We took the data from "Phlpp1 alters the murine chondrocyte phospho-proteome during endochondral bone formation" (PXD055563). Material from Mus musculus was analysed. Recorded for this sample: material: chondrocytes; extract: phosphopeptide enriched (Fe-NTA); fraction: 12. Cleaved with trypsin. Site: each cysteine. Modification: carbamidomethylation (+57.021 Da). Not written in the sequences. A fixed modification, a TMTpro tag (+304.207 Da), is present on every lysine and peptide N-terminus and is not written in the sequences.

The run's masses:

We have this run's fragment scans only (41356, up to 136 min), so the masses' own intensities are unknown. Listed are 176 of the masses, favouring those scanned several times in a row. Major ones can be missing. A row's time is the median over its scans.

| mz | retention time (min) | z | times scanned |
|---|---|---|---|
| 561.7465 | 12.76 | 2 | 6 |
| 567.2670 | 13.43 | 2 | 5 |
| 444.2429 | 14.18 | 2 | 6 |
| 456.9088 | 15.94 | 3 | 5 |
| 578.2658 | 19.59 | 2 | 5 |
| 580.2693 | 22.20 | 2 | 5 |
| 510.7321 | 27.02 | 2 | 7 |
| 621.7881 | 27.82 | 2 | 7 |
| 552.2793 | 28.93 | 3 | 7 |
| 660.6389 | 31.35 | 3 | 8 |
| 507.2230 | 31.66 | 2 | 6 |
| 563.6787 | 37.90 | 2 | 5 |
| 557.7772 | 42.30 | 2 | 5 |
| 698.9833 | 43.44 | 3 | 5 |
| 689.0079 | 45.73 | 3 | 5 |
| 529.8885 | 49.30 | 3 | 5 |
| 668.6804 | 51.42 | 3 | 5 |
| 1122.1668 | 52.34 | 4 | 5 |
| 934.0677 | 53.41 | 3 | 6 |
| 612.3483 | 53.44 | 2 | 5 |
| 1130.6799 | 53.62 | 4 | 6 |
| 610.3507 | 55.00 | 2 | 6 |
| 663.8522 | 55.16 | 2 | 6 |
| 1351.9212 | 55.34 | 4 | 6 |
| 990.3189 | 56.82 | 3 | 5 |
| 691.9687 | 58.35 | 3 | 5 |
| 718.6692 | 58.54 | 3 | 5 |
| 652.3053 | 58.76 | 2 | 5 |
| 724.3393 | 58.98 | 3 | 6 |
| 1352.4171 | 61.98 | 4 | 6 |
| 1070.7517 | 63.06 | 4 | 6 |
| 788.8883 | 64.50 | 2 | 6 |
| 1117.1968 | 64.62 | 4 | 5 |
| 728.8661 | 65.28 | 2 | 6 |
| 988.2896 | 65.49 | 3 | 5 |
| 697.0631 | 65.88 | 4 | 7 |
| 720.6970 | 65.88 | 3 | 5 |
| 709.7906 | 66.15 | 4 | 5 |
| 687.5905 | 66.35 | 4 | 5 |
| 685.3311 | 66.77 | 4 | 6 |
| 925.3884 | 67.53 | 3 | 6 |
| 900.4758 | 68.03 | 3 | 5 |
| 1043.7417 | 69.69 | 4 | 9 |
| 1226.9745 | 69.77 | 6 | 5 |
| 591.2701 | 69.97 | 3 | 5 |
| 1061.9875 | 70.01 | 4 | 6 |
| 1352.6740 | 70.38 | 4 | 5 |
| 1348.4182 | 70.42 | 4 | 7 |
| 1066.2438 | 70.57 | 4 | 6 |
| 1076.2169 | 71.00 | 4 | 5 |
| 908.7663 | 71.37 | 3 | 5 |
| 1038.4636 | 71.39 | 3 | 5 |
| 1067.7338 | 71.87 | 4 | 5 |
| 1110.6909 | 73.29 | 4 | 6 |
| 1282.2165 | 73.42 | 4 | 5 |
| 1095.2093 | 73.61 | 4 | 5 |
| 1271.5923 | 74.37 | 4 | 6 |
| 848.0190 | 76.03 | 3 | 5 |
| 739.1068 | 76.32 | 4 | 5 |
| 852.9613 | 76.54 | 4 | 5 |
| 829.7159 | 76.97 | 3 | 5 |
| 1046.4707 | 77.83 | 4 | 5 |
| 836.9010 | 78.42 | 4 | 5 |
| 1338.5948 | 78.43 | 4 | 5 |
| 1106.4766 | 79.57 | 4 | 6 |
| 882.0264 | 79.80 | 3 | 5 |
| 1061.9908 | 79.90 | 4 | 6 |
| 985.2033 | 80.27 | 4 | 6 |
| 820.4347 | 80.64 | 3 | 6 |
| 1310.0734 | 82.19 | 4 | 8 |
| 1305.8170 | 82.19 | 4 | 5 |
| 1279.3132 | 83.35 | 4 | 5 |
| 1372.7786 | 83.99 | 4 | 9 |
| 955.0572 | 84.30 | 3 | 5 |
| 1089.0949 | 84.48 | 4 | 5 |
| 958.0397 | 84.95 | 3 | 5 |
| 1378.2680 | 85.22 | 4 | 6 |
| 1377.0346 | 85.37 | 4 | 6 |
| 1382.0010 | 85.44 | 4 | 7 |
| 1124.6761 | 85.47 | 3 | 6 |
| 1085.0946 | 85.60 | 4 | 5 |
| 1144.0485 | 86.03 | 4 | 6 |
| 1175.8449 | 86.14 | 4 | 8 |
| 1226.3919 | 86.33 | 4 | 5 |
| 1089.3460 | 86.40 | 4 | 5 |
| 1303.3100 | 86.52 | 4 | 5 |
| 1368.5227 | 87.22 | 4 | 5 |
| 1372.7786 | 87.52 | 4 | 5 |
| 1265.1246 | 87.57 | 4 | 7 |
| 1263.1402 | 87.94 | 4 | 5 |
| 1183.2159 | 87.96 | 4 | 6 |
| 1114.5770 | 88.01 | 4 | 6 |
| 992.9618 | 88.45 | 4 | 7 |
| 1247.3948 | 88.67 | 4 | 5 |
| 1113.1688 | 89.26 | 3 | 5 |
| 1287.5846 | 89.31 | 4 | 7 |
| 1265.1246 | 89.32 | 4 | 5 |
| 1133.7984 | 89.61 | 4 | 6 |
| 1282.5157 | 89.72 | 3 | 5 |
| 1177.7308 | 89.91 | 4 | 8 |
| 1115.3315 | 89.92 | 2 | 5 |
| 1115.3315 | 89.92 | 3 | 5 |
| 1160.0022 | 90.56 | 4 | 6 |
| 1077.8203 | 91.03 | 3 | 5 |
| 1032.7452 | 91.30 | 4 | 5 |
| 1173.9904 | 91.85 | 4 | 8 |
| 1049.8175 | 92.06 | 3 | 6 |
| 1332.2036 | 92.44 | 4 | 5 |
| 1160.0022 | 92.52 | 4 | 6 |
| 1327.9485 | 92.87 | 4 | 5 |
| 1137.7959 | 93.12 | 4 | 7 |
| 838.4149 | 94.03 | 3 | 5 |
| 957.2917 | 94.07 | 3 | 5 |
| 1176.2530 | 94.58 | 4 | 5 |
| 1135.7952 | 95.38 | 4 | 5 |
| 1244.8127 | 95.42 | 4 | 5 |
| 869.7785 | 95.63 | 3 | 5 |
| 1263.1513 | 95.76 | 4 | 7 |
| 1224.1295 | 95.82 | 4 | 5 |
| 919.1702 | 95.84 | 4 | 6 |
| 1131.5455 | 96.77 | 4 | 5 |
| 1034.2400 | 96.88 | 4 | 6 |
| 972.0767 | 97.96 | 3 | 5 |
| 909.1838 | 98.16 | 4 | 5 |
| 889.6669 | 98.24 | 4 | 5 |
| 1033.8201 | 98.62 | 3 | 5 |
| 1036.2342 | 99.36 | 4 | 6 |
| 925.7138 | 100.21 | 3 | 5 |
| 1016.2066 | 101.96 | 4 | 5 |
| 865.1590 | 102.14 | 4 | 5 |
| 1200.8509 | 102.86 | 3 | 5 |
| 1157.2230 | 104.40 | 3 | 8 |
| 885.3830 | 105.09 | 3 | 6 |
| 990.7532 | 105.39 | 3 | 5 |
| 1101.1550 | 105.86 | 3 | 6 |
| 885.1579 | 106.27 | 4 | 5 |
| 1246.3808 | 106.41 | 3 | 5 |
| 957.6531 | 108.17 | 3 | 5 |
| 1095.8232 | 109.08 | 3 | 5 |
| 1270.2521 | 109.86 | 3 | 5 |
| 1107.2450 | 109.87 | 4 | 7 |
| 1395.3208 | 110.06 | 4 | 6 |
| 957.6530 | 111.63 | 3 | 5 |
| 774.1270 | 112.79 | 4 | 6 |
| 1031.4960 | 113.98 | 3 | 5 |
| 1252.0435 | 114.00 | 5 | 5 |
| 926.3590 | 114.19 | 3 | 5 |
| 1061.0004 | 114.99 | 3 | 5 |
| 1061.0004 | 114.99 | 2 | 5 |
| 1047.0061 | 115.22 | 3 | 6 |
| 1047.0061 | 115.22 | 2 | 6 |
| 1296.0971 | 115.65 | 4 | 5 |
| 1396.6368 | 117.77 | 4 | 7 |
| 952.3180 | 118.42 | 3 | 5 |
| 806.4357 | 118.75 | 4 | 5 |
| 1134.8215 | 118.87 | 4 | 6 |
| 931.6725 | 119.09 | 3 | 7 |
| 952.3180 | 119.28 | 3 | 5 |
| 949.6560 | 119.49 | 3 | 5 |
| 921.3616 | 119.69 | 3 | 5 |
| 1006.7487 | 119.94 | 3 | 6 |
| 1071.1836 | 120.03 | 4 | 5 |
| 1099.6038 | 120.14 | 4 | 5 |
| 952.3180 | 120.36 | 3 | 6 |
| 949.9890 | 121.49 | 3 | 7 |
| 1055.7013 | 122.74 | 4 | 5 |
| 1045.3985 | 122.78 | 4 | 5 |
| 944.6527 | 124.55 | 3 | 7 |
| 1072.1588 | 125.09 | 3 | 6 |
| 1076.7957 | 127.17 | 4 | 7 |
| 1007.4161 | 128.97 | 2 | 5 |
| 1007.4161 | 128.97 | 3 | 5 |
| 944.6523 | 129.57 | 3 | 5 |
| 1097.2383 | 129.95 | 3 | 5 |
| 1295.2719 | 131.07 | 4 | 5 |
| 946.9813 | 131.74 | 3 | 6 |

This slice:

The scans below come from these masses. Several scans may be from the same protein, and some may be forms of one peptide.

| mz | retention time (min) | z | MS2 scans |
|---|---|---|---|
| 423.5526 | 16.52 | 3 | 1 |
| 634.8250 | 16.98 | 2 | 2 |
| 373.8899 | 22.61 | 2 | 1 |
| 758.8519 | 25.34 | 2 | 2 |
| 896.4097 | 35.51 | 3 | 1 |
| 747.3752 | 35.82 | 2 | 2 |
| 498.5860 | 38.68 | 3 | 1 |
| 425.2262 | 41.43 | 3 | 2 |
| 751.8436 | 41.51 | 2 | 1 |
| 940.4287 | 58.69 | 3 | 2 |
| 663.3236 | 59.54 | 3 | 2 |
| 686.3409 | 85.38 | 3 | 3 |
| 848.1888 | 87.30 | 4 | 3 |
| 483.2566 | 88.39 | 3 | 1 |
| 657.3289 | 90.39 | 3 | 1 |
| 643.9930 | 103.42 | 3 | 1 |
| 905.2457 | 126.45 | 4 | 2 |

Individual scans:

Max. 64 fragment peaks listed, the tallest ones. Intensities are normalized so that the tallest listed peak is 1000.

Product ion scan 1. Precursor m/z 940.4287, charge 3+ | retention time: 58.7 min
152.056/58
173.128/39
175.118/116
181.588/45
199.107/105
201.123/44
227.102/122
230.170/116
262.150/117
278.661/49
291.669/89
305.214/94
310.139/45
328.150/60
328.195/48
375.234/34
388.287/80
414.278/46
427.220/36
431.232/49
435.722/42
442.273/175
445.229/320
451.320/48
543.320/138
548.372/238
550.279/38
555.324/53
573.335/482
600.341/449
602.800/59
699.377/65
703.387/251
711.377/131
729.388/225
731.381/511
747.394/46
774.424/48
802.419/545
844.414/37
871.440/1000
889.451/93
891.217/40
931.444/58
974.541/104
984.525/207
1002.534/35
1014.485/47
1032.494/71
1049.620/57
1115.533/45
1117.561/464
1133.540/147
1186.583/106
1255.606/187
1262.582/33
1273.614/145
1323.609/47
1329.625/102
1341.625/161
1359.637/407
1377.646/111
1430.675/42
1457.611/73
ID: HTGMASIDSSAPETTSDSS[+79.9663]PTLSR, probability 0.85 or HTGMASIDSSAPETTSDS[+79.9663]SPTLSR, probability 0.10
Positional isomers that this scan does not fully resolve.
Annotated peaks (best match): 871.440 (b6-18); 802.419 (b5); 731.381 (b4); 573.335 (y5); 1117.561 (b8); 600.341 (b3); 1359.637 (y13-98); 445.229 (b6(2+)); 703.387 (a4); 729.388 (y7-98); 984.525 (b7-18); 442.273 (b1); 1133.540 (y11-98); 1273.614 (b10-18); 543.320 (b2); 227.102 (internal PE); 262.150 (y2); 175.118 (y1); 1186.583 (b9-18); 199.107 (internal PT); 974.541 (a7); 305.214 (tag ion); 889.451 (b6); 291.669 (b3-18(2+)); 1457.611 (y13); 1032.494 (y10-98); 328.150 (internal PET); 602.800 (b9(2+)); 931.444 (y9-98); 555.324 (y5-18); 774.424 (a5); 414.278 (a1); 310.139 (internal PET-18); 201.123 (internal SI); 1430.675 (y14-98); 173.128 (internal SI-28); 550.279 (b8-18(2+)); 844.414 (y8-98); 1002.534 (b7); 375.234 (y3); 1262.582 (y12-98)

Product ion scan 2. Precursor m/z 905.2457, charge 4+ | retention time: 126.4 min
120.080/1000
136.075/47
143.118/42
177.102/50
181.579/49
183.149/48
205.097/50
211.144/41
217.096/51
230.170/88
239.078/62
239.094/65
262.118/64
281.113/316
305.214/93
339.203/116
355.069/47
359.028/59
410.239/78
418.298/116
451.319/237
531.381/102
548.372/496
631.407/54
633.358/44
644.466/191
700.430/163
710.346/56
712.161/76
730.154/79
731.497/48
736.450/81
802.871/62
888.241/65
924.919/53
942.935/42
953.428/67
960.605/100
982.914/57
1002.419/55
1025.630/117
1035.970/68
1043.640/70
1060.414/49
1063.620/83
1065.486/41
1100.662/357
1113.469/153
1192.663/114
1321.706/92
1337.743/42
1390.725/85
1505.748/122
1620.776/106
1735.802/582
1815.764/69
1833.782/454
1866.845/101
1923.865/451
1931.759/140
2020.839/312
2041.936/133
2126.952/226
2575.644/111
ID: ILLSQTTGM[+15.9949]AIPLQASSLDDIS[+79.9663]LLSTPK, probability 0.30 or ILLSQTTGM[+15.9949]AIPLQAS[+79.9663]SLDDISLLSTPK, probability 0.20 or ILLSQTTGM[+15.9949]AIPLQASS[+79.9663]LDDISLLSTPK, probability 0.20 or ILLSQTTGM[+15.9949]AIPLQASSLDDISLLST[+79.9663]PK, probability 0.15 or something else, probability 0.15
Positional isomers that this scan does not fully resolve.
Annotated peaks (best match): 548.372 (y2); 1100.662 (b8-18); 451.319 (y1); 644.466 (b3); 418.298 (b1); 339.203 (internal PLQ); 531.381 (b2); 960.605 (b6); 305.214 (tag ion); 736.450 (y4); 410.239 (internal PLQA); 1043.640 (b7-18); 631.407 (y3-18); 731.497 (b4)

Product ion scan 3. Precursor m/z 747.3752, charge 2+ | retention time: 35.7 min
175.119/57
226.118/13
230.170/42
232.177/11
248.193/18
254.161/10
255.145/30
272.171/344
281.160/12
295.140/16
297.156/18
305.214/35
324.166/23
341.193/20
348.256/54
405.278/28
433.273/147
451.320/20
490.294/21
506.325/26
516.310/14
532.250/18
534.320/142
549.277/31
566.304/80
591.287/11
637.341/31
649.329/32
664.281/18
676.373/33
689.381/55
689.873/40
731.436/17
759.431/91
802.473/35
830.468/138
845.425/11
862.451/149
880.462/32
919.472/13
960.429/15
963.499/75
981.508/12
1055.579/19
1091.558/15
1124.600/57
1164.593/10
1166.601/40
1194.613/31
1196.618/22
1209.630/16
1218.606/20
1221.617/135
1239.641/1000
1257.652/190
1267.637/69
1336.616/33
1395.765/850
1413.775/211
ID: QTPQAPQS[+79.9663]PR, probability 0.99
Annotated peaks: 272.171 (y2); 862.451 (y8-98); 433.273 (b1); 534.320 (b2); 830.468 (b5); 759.431 (b4); 566.304 (y5-98); 963.499 (y9-98); 1124.600 (b8-98); 175.119 (y1); 802.473 (a5); 305.214 (tag ion); 637.341 (y6-98); 255.145 (y2-17); 405.278 (a1); 506.325 (a2); 341.193 (y3-98); 1055.579 (b7); 664.281 (y5); 297.156 (internal PQA); 731.436 (a4); 960.429 (y8); 516.310 (b2-18); 254.161 (y2-18)

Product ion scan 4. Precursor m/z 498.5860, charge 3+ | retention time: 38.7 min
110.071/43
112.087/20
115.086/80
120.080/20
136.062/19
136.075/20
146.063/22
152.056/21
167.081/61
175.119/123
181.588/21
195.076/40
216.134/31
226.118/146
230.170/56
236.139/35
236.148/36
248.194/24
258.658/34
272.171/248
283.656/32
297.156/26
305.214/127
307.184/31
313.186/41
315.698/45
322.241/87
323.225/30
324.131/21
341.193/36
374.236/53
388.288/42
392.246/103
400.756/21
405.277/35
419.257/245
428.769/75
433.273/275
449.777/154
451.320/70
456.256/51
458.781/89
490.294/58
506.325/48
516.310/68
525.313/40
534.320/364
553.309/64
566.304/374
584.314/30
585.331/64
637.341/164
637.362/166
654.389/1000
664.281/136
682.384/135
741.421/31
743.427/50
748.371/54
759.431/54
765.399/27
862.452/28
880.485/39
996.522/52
Same neutral mass as scan 3, in a different charge state, but 3 min later. Recurring here: scan 3's b1, b2, b4, y1, y2 and y5.
ID: QTPQAPQS[+79.9663]PR, probability 0.99
Annotated peaks: 566.304 (y5-98); 534.320 (b2); 433.273 (b1); 272.171 (y2); 637.341 (y6-98); 664.281 (y5); 305.214 (tag ion); 175.119 (y1); 516.310 (b2-18); 759.431 (b4); 506.325 (a2); 341.193 (y3-98); 405.277 (a1); 283.656 (y5-98(2+)); 741.421 (b4-18); 862.452 (y8-98); 765.399 (y7-98); 297.156 (internal PQA); 324.131 (y5-17(2+)); 112.087 (imm R-17)

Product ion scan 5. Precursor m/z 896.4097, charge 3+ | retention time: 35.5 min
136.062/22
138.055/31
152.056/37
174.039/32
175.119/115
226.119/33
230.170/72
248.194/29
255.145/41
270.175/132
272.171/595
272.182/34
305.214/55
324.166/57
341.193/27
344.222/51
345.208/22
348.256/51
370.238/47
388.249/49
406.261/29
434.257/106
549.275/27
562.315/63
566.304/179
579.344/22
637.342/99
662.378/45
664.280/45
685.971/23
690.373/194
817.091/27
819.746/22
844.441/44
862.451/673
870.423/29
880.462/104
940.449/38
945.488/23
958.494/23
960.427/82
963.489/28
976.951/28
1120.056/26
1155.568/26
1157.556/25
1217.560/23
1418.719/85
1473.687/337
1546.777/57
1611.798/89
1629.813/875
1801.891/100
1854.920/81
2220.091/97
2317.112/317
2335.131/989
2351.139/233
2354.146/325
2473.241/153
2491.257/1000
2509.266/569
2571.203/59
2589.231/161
Against scan 4, the neutral mass is about 1193.47 Da heavier. The peaks in common include scan 4's y1, y2 and y5.
ID: EQQPTSASERQT[+79.9663]PQAPQS[+79.9663]PR, probability 0.95
Annotated peaks: 1629.813 (b12-98); 862.451 (y8-98); 272.171 (y2); 690.373 (b3); 566.304 (y5-98); 175.119 (y1); 434.257 (b1); 637.342 (y6-98); 1418.719 (b10); 960.427 (y8); 1854.920 (b14-98); 562.315 (b2); 1546.777 (b11); 305.214 (tag ion); 662.378 (a3); 664.280 (y5); 255.145 (y2-17); 406.261 (a1); 976.951 (b14(2+)); 963.489 (b15-98(2+)); 341.193 (y3-98)

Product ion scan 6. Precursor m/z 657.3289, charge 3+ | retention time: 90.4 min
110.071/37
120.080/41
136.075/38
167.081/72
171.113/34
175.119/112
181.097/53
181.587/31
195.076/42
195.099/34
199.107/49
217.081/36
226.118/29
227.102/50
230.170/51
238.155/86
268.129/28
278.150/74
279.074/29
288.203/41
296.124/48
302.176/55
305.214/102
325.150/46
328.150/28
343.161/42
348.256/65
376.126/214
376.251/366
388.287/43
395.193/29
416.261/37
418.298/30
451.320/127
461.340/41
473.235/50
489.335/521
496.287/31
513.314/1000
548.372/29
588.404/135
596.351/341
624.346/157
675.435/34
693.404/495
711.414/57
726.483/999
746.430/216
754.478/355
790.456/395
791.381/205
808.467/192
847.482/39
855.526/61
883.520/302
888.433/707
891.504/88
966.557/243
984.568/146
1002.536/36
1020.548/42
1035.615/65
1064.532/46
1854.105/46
ID: ALVS[+79.9663]PETPPT[+79.9663]PGALR, probability 0.98
Annotated peaks: 513.314 (y5); 888.433 (y8); 489.335 (b2); 693.404 (y7-98); 790.456 (y8-98); 376.251 (b1); 754.478 (b5-98); 596.351 (y6-98); 883.520 (b6-98); 376.126 (internal PPT[+79.9663]); 791.381 (y7); 984.568 (b7-98); 588.404 (b3); 175.119 (y1); 305.214 (tag ion); 891.504 (y9-98); 348.256 (a1); 181.097 (internal TP-18); 227.102 (internal PE); 199.107 (internal TP); 1064.532 (b7-18); 1020.548 (y10-98); 288.203 (y2); 461.340 (a2); 416.261 (y4); 171.113 (internal TP-28); 496.287 (y5-17); 279.074 (internal PT[+79.9663]); 226.118 (internal PGA); 328.150 (internal PET)

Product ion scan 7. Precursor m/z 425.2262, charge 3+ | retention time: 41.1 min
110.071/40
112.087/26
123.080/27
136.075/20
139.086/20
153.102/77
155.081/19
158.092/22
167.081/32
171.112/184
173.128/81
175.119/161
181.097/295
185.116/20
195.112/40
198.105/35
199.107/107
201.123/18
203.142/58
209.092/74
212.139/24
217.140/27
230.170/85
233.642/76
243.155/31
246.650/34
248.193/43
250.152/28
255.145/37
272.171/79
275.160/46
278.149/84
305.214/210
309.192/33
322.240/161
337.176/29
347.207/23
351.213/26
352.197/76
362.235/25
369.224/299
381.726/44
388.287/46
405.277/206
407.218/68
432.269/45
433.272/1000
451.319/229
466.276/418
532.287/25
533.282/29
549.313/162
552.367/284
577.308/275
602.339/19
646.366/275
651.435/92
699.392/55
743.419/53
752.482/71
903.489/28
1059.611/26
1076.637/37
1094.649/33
ID: QPPT[+79.9663]PPPR, probability 0.99
Annotated peaks: 433.272 (b1); 466.276 (y4); 369.224 (y3); 646.366 (y6-98); 305.214 (tag ion); 405.277 (a1); 549.313 (y5-98); 175.119 (y1); 272.171 (y2); 233.642 (y4(2+)); 352.197 (y3-17); 743.419 (y7-98); 275.160 (y5-98(2+)); 195.112 (internal PP); 255.145 (y2-17); 112.087 (imm R-17); 351.213 (y3-18); 158.092 (y1-17); 185.116 (y3(2+))

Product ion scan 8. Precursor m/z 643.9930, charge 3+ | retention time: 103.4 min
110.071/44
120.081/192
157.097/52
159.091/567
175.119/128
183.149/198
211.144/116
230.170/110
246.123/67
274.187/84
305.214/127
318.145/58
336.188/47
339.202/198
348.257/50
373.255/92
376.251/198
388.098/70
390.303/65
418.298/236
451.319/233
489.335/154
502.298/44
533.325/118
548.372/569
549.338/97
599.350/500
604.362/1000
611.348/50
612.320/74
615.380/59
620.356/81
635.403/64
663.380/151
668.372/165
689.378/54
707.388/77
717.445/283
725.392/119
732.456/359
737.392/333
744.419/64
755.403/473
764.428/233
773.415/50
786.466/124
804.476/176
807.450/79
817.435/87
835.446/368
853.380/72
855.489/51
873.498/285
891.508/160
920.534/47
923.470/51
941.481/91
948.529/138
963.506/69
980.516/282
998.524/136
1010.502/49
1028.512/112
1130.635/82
ID: ALDLSSWSS[+79.9663]PEVVR, probability 0.98
Annotated peaks: 604.362 (b3); 159.091 (imm W); 599.350 (y5); 755.403 (y7-98); 873.498 (b6-18); 717.445 (b4); 376.251 (b1); 804.476 (b5); 668.372 (y6-98); 891.508 (b6); 489.335 (b2); 175.119 (y1); 305.214 (tag ion); 786.466 (b5-18); 1028.512 (y9-98); 373.255 (y3); 941.481 (y8-98); 274.187 (y2); 853.380 (y7); 348.257 (a1); 502.298 (y4)
Probably mixed in: IMNTFSVVPSPK/3 at m/z 643.38, with 451.319 (y1); 548.372 (y2); 549.338 (b2); 635.403 (y3); 663.380 (b3); 732.456 (y4); 764.428 (b4); 998.524 (b6)

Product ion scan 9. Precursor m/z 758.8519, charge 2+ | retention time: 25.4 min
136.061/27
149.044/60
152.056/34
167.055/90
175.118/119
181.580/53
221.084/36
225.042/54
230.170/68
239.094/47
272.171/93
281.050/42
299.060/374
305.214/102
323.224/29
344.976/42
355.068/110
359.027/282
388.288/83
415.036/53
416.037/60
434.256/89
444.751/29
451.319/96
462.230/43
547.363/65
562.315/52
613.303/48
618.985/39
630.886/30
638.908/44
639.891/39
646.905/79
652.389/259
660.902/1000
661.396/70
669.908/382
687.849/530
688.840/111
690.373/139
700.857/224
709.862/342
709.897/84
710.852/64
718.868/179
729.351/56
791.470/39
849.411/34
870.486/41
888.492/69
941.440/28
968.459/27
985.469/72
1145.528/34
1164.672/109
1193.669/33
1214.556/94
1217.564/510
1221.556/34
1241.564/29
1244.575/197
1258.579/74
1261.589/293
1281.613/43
Compared with scan 5, the neutral mass is about 1170.52 Da lighter. Recurring here: scan 5's b1, b2, b3 and y1.
ID: EQQPTS[+79.9663]ASER, probability 0.55 or EQQPT[+79.9663]SASER, probability 0.30 or something else, probability 0.15
Positional isomers that this scan does not fully resolve.
Annotated peaks (best match): 709.862 (precursor-98(2+)); 690.373 (b3); 175.118 (y1); 305.214 (tag ion); 434.256 (b1); 985.469 (y9-98); 729.351 (y7-98); 562.315 (b2); 462.230 (y4)

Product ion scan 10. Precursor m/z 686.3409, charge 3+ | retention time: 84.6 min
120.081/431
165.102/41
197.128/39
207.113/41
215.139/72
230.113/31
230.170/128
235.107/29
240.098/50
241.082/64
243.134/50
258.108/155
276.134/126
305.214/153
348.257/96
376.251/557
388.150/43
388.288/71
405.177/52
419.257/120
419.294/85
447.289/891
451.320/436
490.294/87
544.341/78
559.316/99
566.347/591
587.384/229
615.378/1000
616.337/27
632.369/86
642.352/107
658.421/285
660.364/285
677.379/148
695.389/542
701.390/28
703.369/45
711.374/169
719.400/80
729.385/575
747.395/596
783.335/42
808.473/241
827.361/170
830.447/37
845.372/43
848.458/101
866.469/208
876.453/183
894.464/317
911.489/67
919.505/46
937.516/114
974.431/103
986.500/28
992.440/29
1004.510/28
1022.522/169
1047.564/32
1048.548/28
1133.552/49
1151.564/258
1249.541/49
ID: NAS[+79.9663]TSFQELEDK, probability 0.90 or NAST[+79.9663]SFQELEDK, probability 0.05
Positional isomers that this scan does not fully resolve.
Annotated peaks (best match): 747.395 (b5-98); 566.347 (y2); 695.389 (y3); 451.320 (y1); 120.081 (imm F); 894.464 (b6-98); 660.364 (b4-98); 1151.564 (b8-98); 808.473 (y4); 827.361 (b5-18); 1022.522 (b7-98); 258.108 (internal QE); 305.214 (tag ion); 677.379 (y3-18); 276.134 (internal FQ); 419.257 (b1); 937.516 (y5); 974.431 (b6-18); 559.316 (b3-98); 490.294 (b2); 215.139 (internal EL-28); 405.177 (internal FQE); 243.134 (internal EL); 240.098 (internal QE-18); 1249.541 (b8); 919.505 (y5-18); 845.372 (b5); 207.113 (internal SF-28); 1047.564 (y6-18); 230.113 (internal QE-28); 992.440 (b6); 235.107 (internal SF); 1048.548 (y6-17)

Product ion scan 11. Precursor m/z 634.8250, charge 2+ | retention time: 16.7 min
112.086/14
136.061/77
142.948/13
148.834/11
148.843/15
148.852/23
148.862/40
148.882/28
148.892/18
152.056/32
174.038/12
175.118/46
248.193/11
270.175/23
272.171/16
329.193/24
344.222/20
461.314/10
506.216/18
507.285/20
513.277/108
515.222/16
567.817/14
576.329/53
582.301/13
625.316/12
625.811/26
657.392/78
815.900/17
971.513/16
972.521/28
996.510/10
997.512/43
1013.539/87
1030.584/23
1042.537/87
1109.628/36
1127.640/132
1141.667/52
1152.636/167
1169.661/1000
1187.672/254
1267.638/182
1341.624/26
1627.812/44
ID: QRS[+79.9663]PSGPR, probability 0.90
Annotated peaks: 513.277 (y5); 175.118 (y1); 625.811 (precursor-18(2+)); 329.193 (y3); 272.171 (y2); 112.086 (imm R-17); 582.301 (y6-98)

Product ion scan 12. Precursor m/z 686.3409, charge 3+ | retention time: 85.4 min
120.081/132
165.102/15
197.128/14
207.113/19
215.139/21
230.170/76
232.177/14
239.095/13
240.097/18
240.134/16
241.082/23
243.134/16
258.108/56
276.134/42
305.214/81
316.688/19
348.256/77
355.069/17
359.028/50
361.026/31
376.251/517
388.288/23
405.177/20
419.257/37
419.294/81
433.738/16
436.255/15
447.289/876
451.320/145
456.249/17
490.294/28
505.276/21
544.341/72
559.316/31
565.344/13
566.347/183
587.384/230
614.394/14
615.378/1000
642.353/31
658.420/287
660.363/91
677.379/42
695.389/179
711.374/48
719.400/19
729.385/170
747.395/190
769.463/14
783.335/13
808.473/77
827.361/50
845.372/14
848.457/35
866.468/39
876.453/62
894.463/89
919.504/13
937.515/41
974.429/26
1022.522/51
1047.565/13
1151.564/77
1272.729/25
The same precursor as scan 10. The peaks in common include scan 10's b1, b2, b5, y1, y2, y3, y4 and y5.
ID: NAS[+79.9663]TSFQELEDK, probability 0.90 or NAST[+79.9663]SFQELEDK, probability 0.10
Positional isomers that this scan does not fully resolve.
Annotated peaks (best match): 747.395 (b5-98); 566.347 (y2); 695.389 (y3); 451.320 (y1); 120.081 (imm F); 660.363 (b4-98); 894.463 (b6-98); 305.214 (tag ion); 1151.564 (b8-98); 808.473 (y4); 1022.522 (b7-98); 827.361 (b5-18); 677.379 (y3-18); 937.515 (y5); 419.257 (b1); 559.316 (b3-98); 490.294 (b2); 974.429 (b6-18); 405.177 (internal FQE); 845.372 (b5); 1047.565 (y6-18); 919.504 (y5-18)

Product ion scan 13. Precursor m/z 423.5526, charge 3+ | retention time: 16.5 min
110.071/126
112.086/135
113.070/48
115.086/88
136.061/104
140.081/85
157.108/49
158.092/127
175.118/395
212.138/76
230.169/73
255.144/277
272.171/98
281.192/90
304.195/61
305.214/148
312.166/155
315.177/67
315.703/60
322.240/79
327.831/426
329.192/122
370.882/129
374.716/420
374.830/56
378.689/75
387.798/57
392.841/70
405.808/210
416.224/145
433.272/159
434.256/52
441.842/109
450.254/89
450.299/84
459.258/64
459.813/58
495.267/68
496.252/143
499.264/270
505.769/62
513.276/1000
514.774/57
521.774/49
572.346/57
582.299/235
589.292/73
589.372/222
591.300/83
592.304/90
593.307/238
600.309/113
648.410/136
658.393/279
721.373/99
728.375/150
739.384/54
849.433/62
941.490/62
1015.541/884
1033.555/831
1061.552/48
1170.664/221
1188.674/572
The same neutral mass as scan 11, in a different charge state and at about the same time. Shared peaks include that scan's y1, y2, y3 and y5.
ID: QRS[+79.9663]PSGPR, probability 0.99
Annotated peaks: 513.276 (y5); 175.118 (y1); 658.393 (b3-98); 255.144 (y2-17); 582.299 (y6-98); 589.372 (b2); 433.272 (b1); 312.166 (y3-17); 728.375 (a3); 305.214 (tag ion); 416.224 (y4); 496.252 (y5-17); 112.086 (imm R-17); 158.092 (y1-17); 329.192 (y3); 272.171 (y2); 450.254 (b6-98(2+)); 378.689 (b3(2+)); 495.267 (y5-18); 572.346 (b2-17); 157.108 (y1-18)

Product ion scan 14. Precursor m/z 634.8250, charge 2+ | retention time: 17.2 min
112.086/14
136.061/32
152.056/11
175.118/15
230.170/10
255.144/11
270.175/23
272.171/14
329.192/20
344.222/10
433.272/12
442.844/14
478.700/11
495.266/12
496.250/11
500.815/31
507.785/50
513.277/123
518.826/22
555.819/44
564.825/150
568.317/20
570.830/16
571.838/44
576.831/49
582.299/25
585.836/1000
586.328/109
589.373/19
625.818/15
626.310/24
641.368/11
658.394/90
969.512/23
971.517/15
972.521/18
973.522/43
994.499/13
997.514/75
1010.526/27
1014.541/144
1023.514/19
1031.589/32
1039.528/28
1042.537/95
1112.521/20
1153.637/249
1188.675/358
The same precursor as scan 11. The peaks in common include that scan's y1, y2, y3 and y5.
ID: QRS[+79.9663]PSGPR, probability 0.99
Annotated peaks: 585.836 (precursor-98(2+)); 513.277 (y5); 658.394 (b3-98); 582.299 (y6-98); 626.310 (precursor-17(2+)); 329.192 (y3); 589.373 (b2); 175.118 (y1); 625.818 (precursor-18(2+)); 112.086 (imm R-17); 272.171 (y2); 433.272 (b1); 495.266 (y5-18); 255.144 (y2-17); 496.250 (y5-17)

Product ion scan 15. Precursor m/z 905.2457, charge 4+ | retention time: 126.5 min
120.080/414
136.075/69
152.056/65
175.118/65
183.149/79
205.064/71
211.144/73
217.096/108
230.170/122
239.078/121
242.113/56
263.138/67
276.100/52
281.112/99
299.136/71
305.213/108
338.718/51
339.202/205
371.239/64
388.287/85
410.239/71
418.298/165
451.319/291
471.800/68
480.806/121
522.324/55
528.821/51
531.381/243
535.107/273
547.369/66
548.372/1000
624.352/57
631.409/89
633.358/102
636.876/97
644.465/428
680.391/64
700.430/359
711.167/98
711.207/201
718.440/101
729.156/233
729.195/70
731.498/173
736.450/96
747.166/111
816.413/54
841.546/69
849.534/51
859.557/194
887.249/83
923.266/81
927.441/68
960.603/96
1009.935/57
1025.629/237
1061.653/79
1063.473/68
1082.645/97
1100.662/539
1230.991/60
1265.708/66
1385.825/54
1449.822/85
ID: ILLSQTTGM[+15.9949]AIPLQASSLDDIS[+79.9663]LLSTPK, probability 0.30 or ILLSQTTGM[+15.9949]AIPLQAS[+79.9663]SLDDISLLSTPK, probability 0.25 or ILLSQTTGM[+15.9949]AIPLQASS[+79.9663]LDDISLLSTPK, probability 0.25 or ILLSQTTGM[+15.9949]AIPLQASSLDDISLLST[+79.9663]PK, probability 0.10
Positional isomers that this scan does not fully resolve.
Annotated peaks (best match): 548.372 (y2); 1100.662 (b8-18); 644.465 (b3); 451.319 (y1); 531.381 (b2); 339.202 (internal PLQ); 859.557 (b5); 731.498 (b4); 418.298 (b1); 305.213 (tag ion); 718.440 (y4-18); 736.450 (y4); 960.603 (b6); 631.409 (y3-18); 1449.822 (b11); 1061.653 (b7); 183.149 (internal IP-28); 211.144 (internal IP); 410.239 (internal PLQA); 205.064 (internal GM[+15.9949]); 841.546 (b5-18); 1265.708 (b9); 1385.825 (b11-64); 276.100 (internal GM[+15.9949]A); 849.534 (y5)

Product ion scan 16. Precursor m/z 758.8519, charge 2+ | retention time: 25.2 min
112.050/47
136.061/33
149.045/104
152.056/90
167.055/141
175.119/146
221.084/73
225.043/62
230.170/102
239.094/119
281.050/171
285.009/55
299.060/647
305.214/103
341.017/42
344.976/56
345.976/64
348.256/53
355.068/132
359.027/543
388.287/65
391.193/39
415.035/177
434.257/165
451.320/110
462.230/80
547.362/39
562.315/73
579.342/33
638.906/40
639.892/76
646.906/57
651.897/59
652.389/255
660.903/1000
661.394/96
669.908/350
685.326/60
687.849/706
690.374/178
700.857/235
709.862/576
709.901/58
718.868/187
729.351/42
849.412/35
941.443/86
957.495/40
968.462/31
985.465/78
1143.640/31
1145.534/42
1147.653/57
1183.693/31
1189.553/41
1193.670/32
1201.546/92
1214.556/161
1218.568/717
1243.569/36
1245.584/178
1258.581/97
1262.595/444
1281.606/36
Against scan 5, the neutral mass is about 1170.52 Da lighter. Shared peaks include scan 5's b1, b2, b3 and y1.
ID: EQQPTS[+79.9663]ASER, probability 0.55 or EQQPT[+79.9663]SASER, probability 0.35
Positional isomers that this scan does not fully resolve.
Annotated peaks (best match): 709.862 (precursor-98(2+)); 690.374 (b3); 434.257 (b1); 175.119 (y1); 305.214 (tag ion); 462.230 (y4); 985.465 (y9-98); 562.315 (b2); 729.351 (y7-98); 957.495 (b6-98); 391.193 (y3)

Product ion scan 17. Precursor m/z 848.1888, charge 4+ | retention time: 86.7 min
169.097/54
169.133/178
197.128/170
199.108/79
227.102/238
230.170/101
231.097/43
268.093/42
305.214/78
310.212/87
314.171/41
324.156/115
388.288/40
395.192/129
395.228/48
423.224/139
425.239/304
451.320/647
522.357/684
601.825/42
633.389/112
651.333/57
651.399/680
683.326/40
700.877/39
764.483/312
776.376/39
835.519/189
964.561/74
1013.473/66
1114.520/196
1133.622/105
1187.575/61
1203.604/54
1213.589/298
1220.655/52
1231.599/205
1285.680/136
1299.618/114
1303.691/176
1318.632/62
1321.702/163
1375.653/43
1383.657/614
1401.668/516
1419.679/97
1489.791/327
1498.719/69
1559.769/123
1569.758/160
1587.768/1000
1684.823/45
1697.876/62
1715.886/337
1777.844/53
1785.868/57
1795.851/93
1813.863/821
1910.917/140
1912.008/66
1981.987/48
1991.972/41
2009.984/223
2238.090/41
ID: RSS[+79.9663]TSQTVSTPAPEPVIDSTEAIEAK, probability 0.30 or RSST[+79.9663]SQTVSTPAPEPVIDSTEAIEAK, probability 0.25 or RSSTS[+79.9663]QTVSTPAPEPVIDSTEAIEAK, probability 0.25 or RS[+79.9663]STSQTVSTPAPEPVIDSTEAIEAK, probability 0.15
Positional isomers that this scan does not fully resolve.
Annotated peaks (best match): 1587.768 (b12); 1813.863 (b14); 522.357 (y2); 651.399 (y3); 451.320 (y1); 1401.668 (b10-18); 1715.886 (b14-98); 1489.791 (b12-98); 764.483 (y4); 425.239 (internal PVID); 1213.589 (b20(2+)); 227.102 (internal PE); 2009.984 (b16); 1231.599 (b8); 1114.520 (b7-18); 835.519 (y5); 169.133 (internal PV-28); 197.128 (internal PV); 1321.702 (b10-98); 1569.758 (b12-18); 1910.917 (b15); 423.224 (internal PEPV); 395.192 (internal PAPE); 1559.769 (a12); 324.156 (internal PEP); 633.389 (y3-18); 1133.622 (b8-98); 1419.679 (b10); 1795.851 (b14-18); 310.212 (internal PVI); 199.108 (internal TP); 305.214 (tag ion); 964.561 (y6); 1498.719 (b11-18); 1013.473 (b6-18); 1912.008 (b16-98); 1318.632 (b9); 651.333 (internal PEPVID); 1785.868 (a14); 169.097 (internal PA); 1203.604 (a8); 1220.655 (b9-98); 1981.987 (a16); 1684.823 (b13); 231.097 (internal TE); 1991.972 (b16-18); 314.171 (internal EAI); 2238.090 (b18)

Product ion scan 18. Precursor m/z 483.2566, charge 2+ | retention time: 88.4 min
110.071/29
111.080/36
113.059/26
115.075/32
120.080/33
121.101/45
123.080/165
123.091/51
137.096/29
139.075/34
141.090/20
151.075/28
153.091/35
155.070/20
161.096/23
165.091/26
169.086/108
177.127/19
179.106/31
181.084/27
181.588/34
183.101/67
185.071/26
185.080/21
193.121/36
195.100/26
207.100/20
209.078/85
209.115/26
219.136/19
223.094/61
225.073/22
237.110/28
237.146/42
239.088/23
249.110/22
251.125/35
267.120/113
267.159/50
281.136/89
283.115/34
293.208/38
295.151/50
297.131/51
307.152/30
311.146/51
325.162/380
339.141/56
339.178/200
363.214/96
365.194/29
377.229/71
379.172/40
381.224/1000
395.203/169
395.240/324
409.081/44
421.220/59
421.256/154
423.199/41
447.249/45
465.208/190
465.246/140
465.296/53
ID: no peptide assigned

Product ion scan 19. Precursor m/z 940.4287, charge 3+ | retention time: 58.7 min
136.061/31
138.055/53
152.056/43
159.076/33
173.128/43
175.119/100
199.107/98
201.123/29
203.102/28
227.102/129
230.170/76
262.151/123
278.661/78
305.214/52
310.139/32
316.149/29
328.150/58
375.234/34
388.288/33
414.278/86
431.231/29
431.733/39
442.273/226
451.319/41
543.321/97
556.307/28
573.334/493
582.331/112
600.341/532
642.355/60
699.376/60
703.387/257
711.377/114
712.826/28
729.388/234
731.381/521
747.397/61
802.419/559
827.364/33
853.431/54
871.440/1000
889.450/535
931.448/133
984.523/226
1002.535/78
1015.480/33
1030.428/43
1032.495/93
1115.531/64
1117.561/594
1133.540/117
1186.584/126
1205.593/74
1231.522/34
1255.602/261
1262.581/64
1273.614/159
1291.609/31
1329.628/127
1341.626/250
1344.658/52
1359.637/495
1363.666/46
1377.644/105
Same precursor as scan 1 and at about the same time. Shared peaks include scan 1's b5, b6, b7, b8, y1, y2, y3 and y5.
ID: HTGMASIDSSAPETTSDSS[+79.9663]PTLSR, probability 0.95
Annotated peaks: 871.440 (b6-18); 1117.561 (b8); 802.419 (b5); 889.450 (b6); 600.341 (b3); 731.381 (b4); 1359.637 (y13-98); 573.334 (y5); 703.387 (a4); 729.388 (y7-98); 442.273 (b1); 984.523 (b7-18); 1273.614 (b10-18); 931.448 (y9-98); 227.102 (internal PE); 1186.584 (b9-18); 262.151 (y2); 1133.540 (y11-98); 582.331 (b3-18); 175.119 (y1); 199.107 (internal PT); 543.321 (b2); 1032.495 (y10-98); 414.278 (a1); 1002.535 (b7); 1262.581 (y12-98); 642.355 (y6-98); 328.150 (internal PET); 1344.658 (b11-18); 305.214 (tag ion); 173.128 (internal SI-28); 1231.522 (y11); 375.234 (y3); 159.076 (internal TG); 827.364 (y7); 310.139 (internal PET-18); 316.149 (internal SID); 201.123 (internal SI); 556.307 (y5-17); 203.102 (internal TT)

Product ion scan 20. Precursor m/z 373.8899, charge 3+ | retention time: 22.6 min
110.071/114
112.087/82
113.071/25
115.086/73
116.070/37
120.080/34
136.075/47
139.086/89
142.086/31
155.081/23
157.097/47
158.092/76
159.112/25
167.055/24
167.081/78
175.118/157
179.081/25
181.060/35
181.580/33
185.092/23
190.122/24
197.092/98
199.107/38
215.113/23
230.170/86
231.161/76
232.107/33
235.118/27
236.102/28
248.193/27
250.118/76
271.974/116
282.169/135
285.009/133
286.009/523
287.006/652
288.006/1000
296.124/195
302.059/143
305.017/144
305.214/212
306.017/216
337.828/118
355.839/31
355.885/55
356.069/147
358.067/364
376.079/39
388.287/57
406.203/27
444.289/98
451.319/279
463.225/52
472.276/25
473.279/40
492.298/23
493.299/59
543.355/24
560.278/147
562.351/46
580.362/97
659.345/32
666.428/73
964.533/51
ID: RVPGSSGR, probability 0.90
Annotated peaks: 305.214 (tag ion); 175.118 (y1); 560.278 (y6); 112.087 (imm R-17); 231.161 (b1(2+)); 158.092 (y1-17); 463.225 (y5); 473.279 (b7(2+)); 659.345 (y7); 406.203 (y4); 543.355 (b2-17); 155.081 (y5(3+)); 215.113 (y2-17)

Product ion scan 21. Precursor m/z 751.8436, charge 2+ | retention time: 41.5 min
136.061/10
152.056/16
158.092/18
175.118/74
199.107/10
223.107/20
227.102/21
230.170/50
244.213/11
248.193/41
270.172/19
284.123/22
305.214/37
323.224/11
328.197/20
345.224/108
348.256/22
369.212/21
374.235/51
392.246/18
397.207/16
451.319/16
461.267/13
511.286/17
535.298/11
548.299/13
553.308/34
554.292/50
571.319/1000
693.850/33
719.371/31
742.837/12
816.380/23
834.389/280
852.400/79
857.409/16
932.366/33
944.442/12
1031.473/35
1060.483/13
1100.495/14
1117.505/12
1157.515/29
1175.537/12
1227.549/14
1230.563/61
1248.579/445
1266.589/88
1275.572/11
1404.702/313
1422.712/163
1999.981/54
ID: S[+79.9663]SSGGGDPEGLR, probability 0.85 or SS[+79.9663]SGGGDPEGLR, probability 0.15
Positional isomers that this scan does not fully resolve.
Annotated peaks (best match): 571.319 (y5); 834.389 (b7-98); 345.224 (y3); 175.118 (y1); 554.292 (y5-17); 305.214 (tag ion); 1031.473 (y11); 553.308 (y5-18); 932.366 (b7); 284.123 (internal PEG); 227.102 (internal PE); 328.197 (y3-17); 158.092 (y1-17); 857.409 (y9); 397.207 (internal PEGL); 461.267 (b2-98); 548.299 (b3-98); 1060.483 (b9-98); 742.837 (precursor-18(2+)); 1117.505 (b10-98); 944.442 (y10); 199.107 (internal PE-28)

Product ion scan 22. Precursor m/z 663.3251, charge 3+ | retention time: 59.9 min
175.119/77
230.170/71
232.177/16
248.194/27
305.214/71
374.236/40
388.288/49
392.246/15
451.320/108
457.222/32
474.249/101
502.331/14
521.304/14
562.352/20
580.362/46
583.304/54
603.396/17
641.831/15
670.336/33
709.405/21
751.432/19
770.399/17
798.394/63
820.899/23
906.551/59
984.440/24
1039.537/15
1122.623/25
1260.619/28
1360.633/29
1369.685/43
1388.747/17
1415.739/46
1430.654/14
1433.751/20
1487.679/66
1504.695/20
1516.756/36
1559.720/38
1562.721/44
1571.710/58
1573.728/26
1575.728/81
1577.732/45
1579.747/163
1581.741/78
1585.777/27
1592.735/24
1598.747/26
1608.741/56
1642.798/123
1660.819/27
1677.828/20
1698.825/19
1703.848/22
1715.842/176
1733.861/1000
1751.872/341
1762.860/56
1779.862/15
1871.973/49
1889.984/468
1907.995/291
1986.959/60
ID: S[+79.9663]FSCSEKPMAR, probability 0.75 or SFS[+79.9663]CSEKPMAR, probability 0.15
Positional isomers that this scan does not fully resolve.
Annotated peaks (best match): 474.249 (y4); 175.119 (y1); 305.214 (tag ion); 906.551 (y5); 1369.685 (y9); 1516.756 (y10); 457.222 (y4-17); 1122.623 (y7); 984.440 (b6-98); 641.831 (y8(2+)); 521.304 (b2-98)

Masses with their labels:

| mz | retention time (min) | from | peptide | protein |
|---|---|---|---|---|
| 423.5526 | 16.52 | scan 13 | QRS[+79.9663]PSGPR | Pcnt |
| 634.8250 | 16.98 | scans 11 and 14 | QRS[+79.9663]PSGPR | Pcnt |
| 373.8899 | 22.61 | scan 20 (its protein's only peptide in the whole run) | RVPGSSGR | Oxsr1 (rests on one peptide) |
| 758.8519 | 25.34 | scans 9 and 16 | EQQPTS[+79.9663]ASER (site uncertain) | Tpr |
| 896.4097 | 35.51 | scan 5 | EQQPTSASERQT[+79.9663]PQAPQS[+79.9663]PR | Tpr |
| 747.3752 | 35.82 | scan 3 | QTPQAPQS[+79.9663]PR | Tpr |
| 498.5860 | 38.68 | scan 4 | QTPQAPQS[+79.9663]PR | Tpr |
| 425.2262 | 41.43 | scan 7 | QPPT[+79.9663]PPPR | Arhgef17 |
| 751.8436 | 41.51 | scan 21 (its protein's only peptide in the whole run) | S[+79.9663]SSGGGDPEGLR (site uncertain) | Mthfd1l (rests on one peptide) |
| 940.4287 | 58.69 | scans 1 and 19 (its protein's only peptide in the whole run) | HTGMASIDSSAPETTSDSS[+79.9663]PTLSR | Zswim8 (rests on one peptide) |
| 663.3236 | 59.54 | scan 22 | S[+79.9663]FSCSEKPMAR (site uncertain) | Arhgef17 |
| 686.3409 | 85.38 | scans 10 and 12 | NAS[+79.9663]TSFQELEDK (site uncertain) | Dnajc2 |
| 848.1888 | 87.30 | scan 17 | RSS[+79.9663]TSQTVSTPAPEPVIDSTEAIEAK (site uncertain) | Tpr |
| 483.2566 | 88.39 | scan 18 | unknown | - |
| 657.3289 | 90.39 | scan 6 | ALVS[+79.9663]PETPPT[+79.9663]PGALR | Arhgef17 |
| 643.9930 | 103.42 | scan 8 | ALDLSSWSS[+79.9663]PEVVR | Pcnt |
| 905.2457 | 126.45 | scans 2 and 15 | ILLSQTTGM[+15.9949]AIPLQASSLDDIS[+79.9663]LLSTPK (site uncertain) | Tpr |

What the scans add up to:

- Scans 2, 3, 4, 5, 9, 15, 16 and 17: 5 peptides of Nucleoprotein TPR (Tpr, F6ZDS4). These scans cover residues 690-743 and 2124-2143 of its 2431 residues.
- Scans 6, 7 and 22: 3 peptides of Rho guanine nucleotide exchange factor 17 (Arhgef17, Q80U35). These scans cover residues 167-174, 538-548 and 686-700 of its 2057 residues.
- Scans 8, 11, 13 and 14: 2 peptides of Pericentrin (Pcnt, P48725). These scans cover residues 1852-1865 and 2804-2811 of its 2898 residues.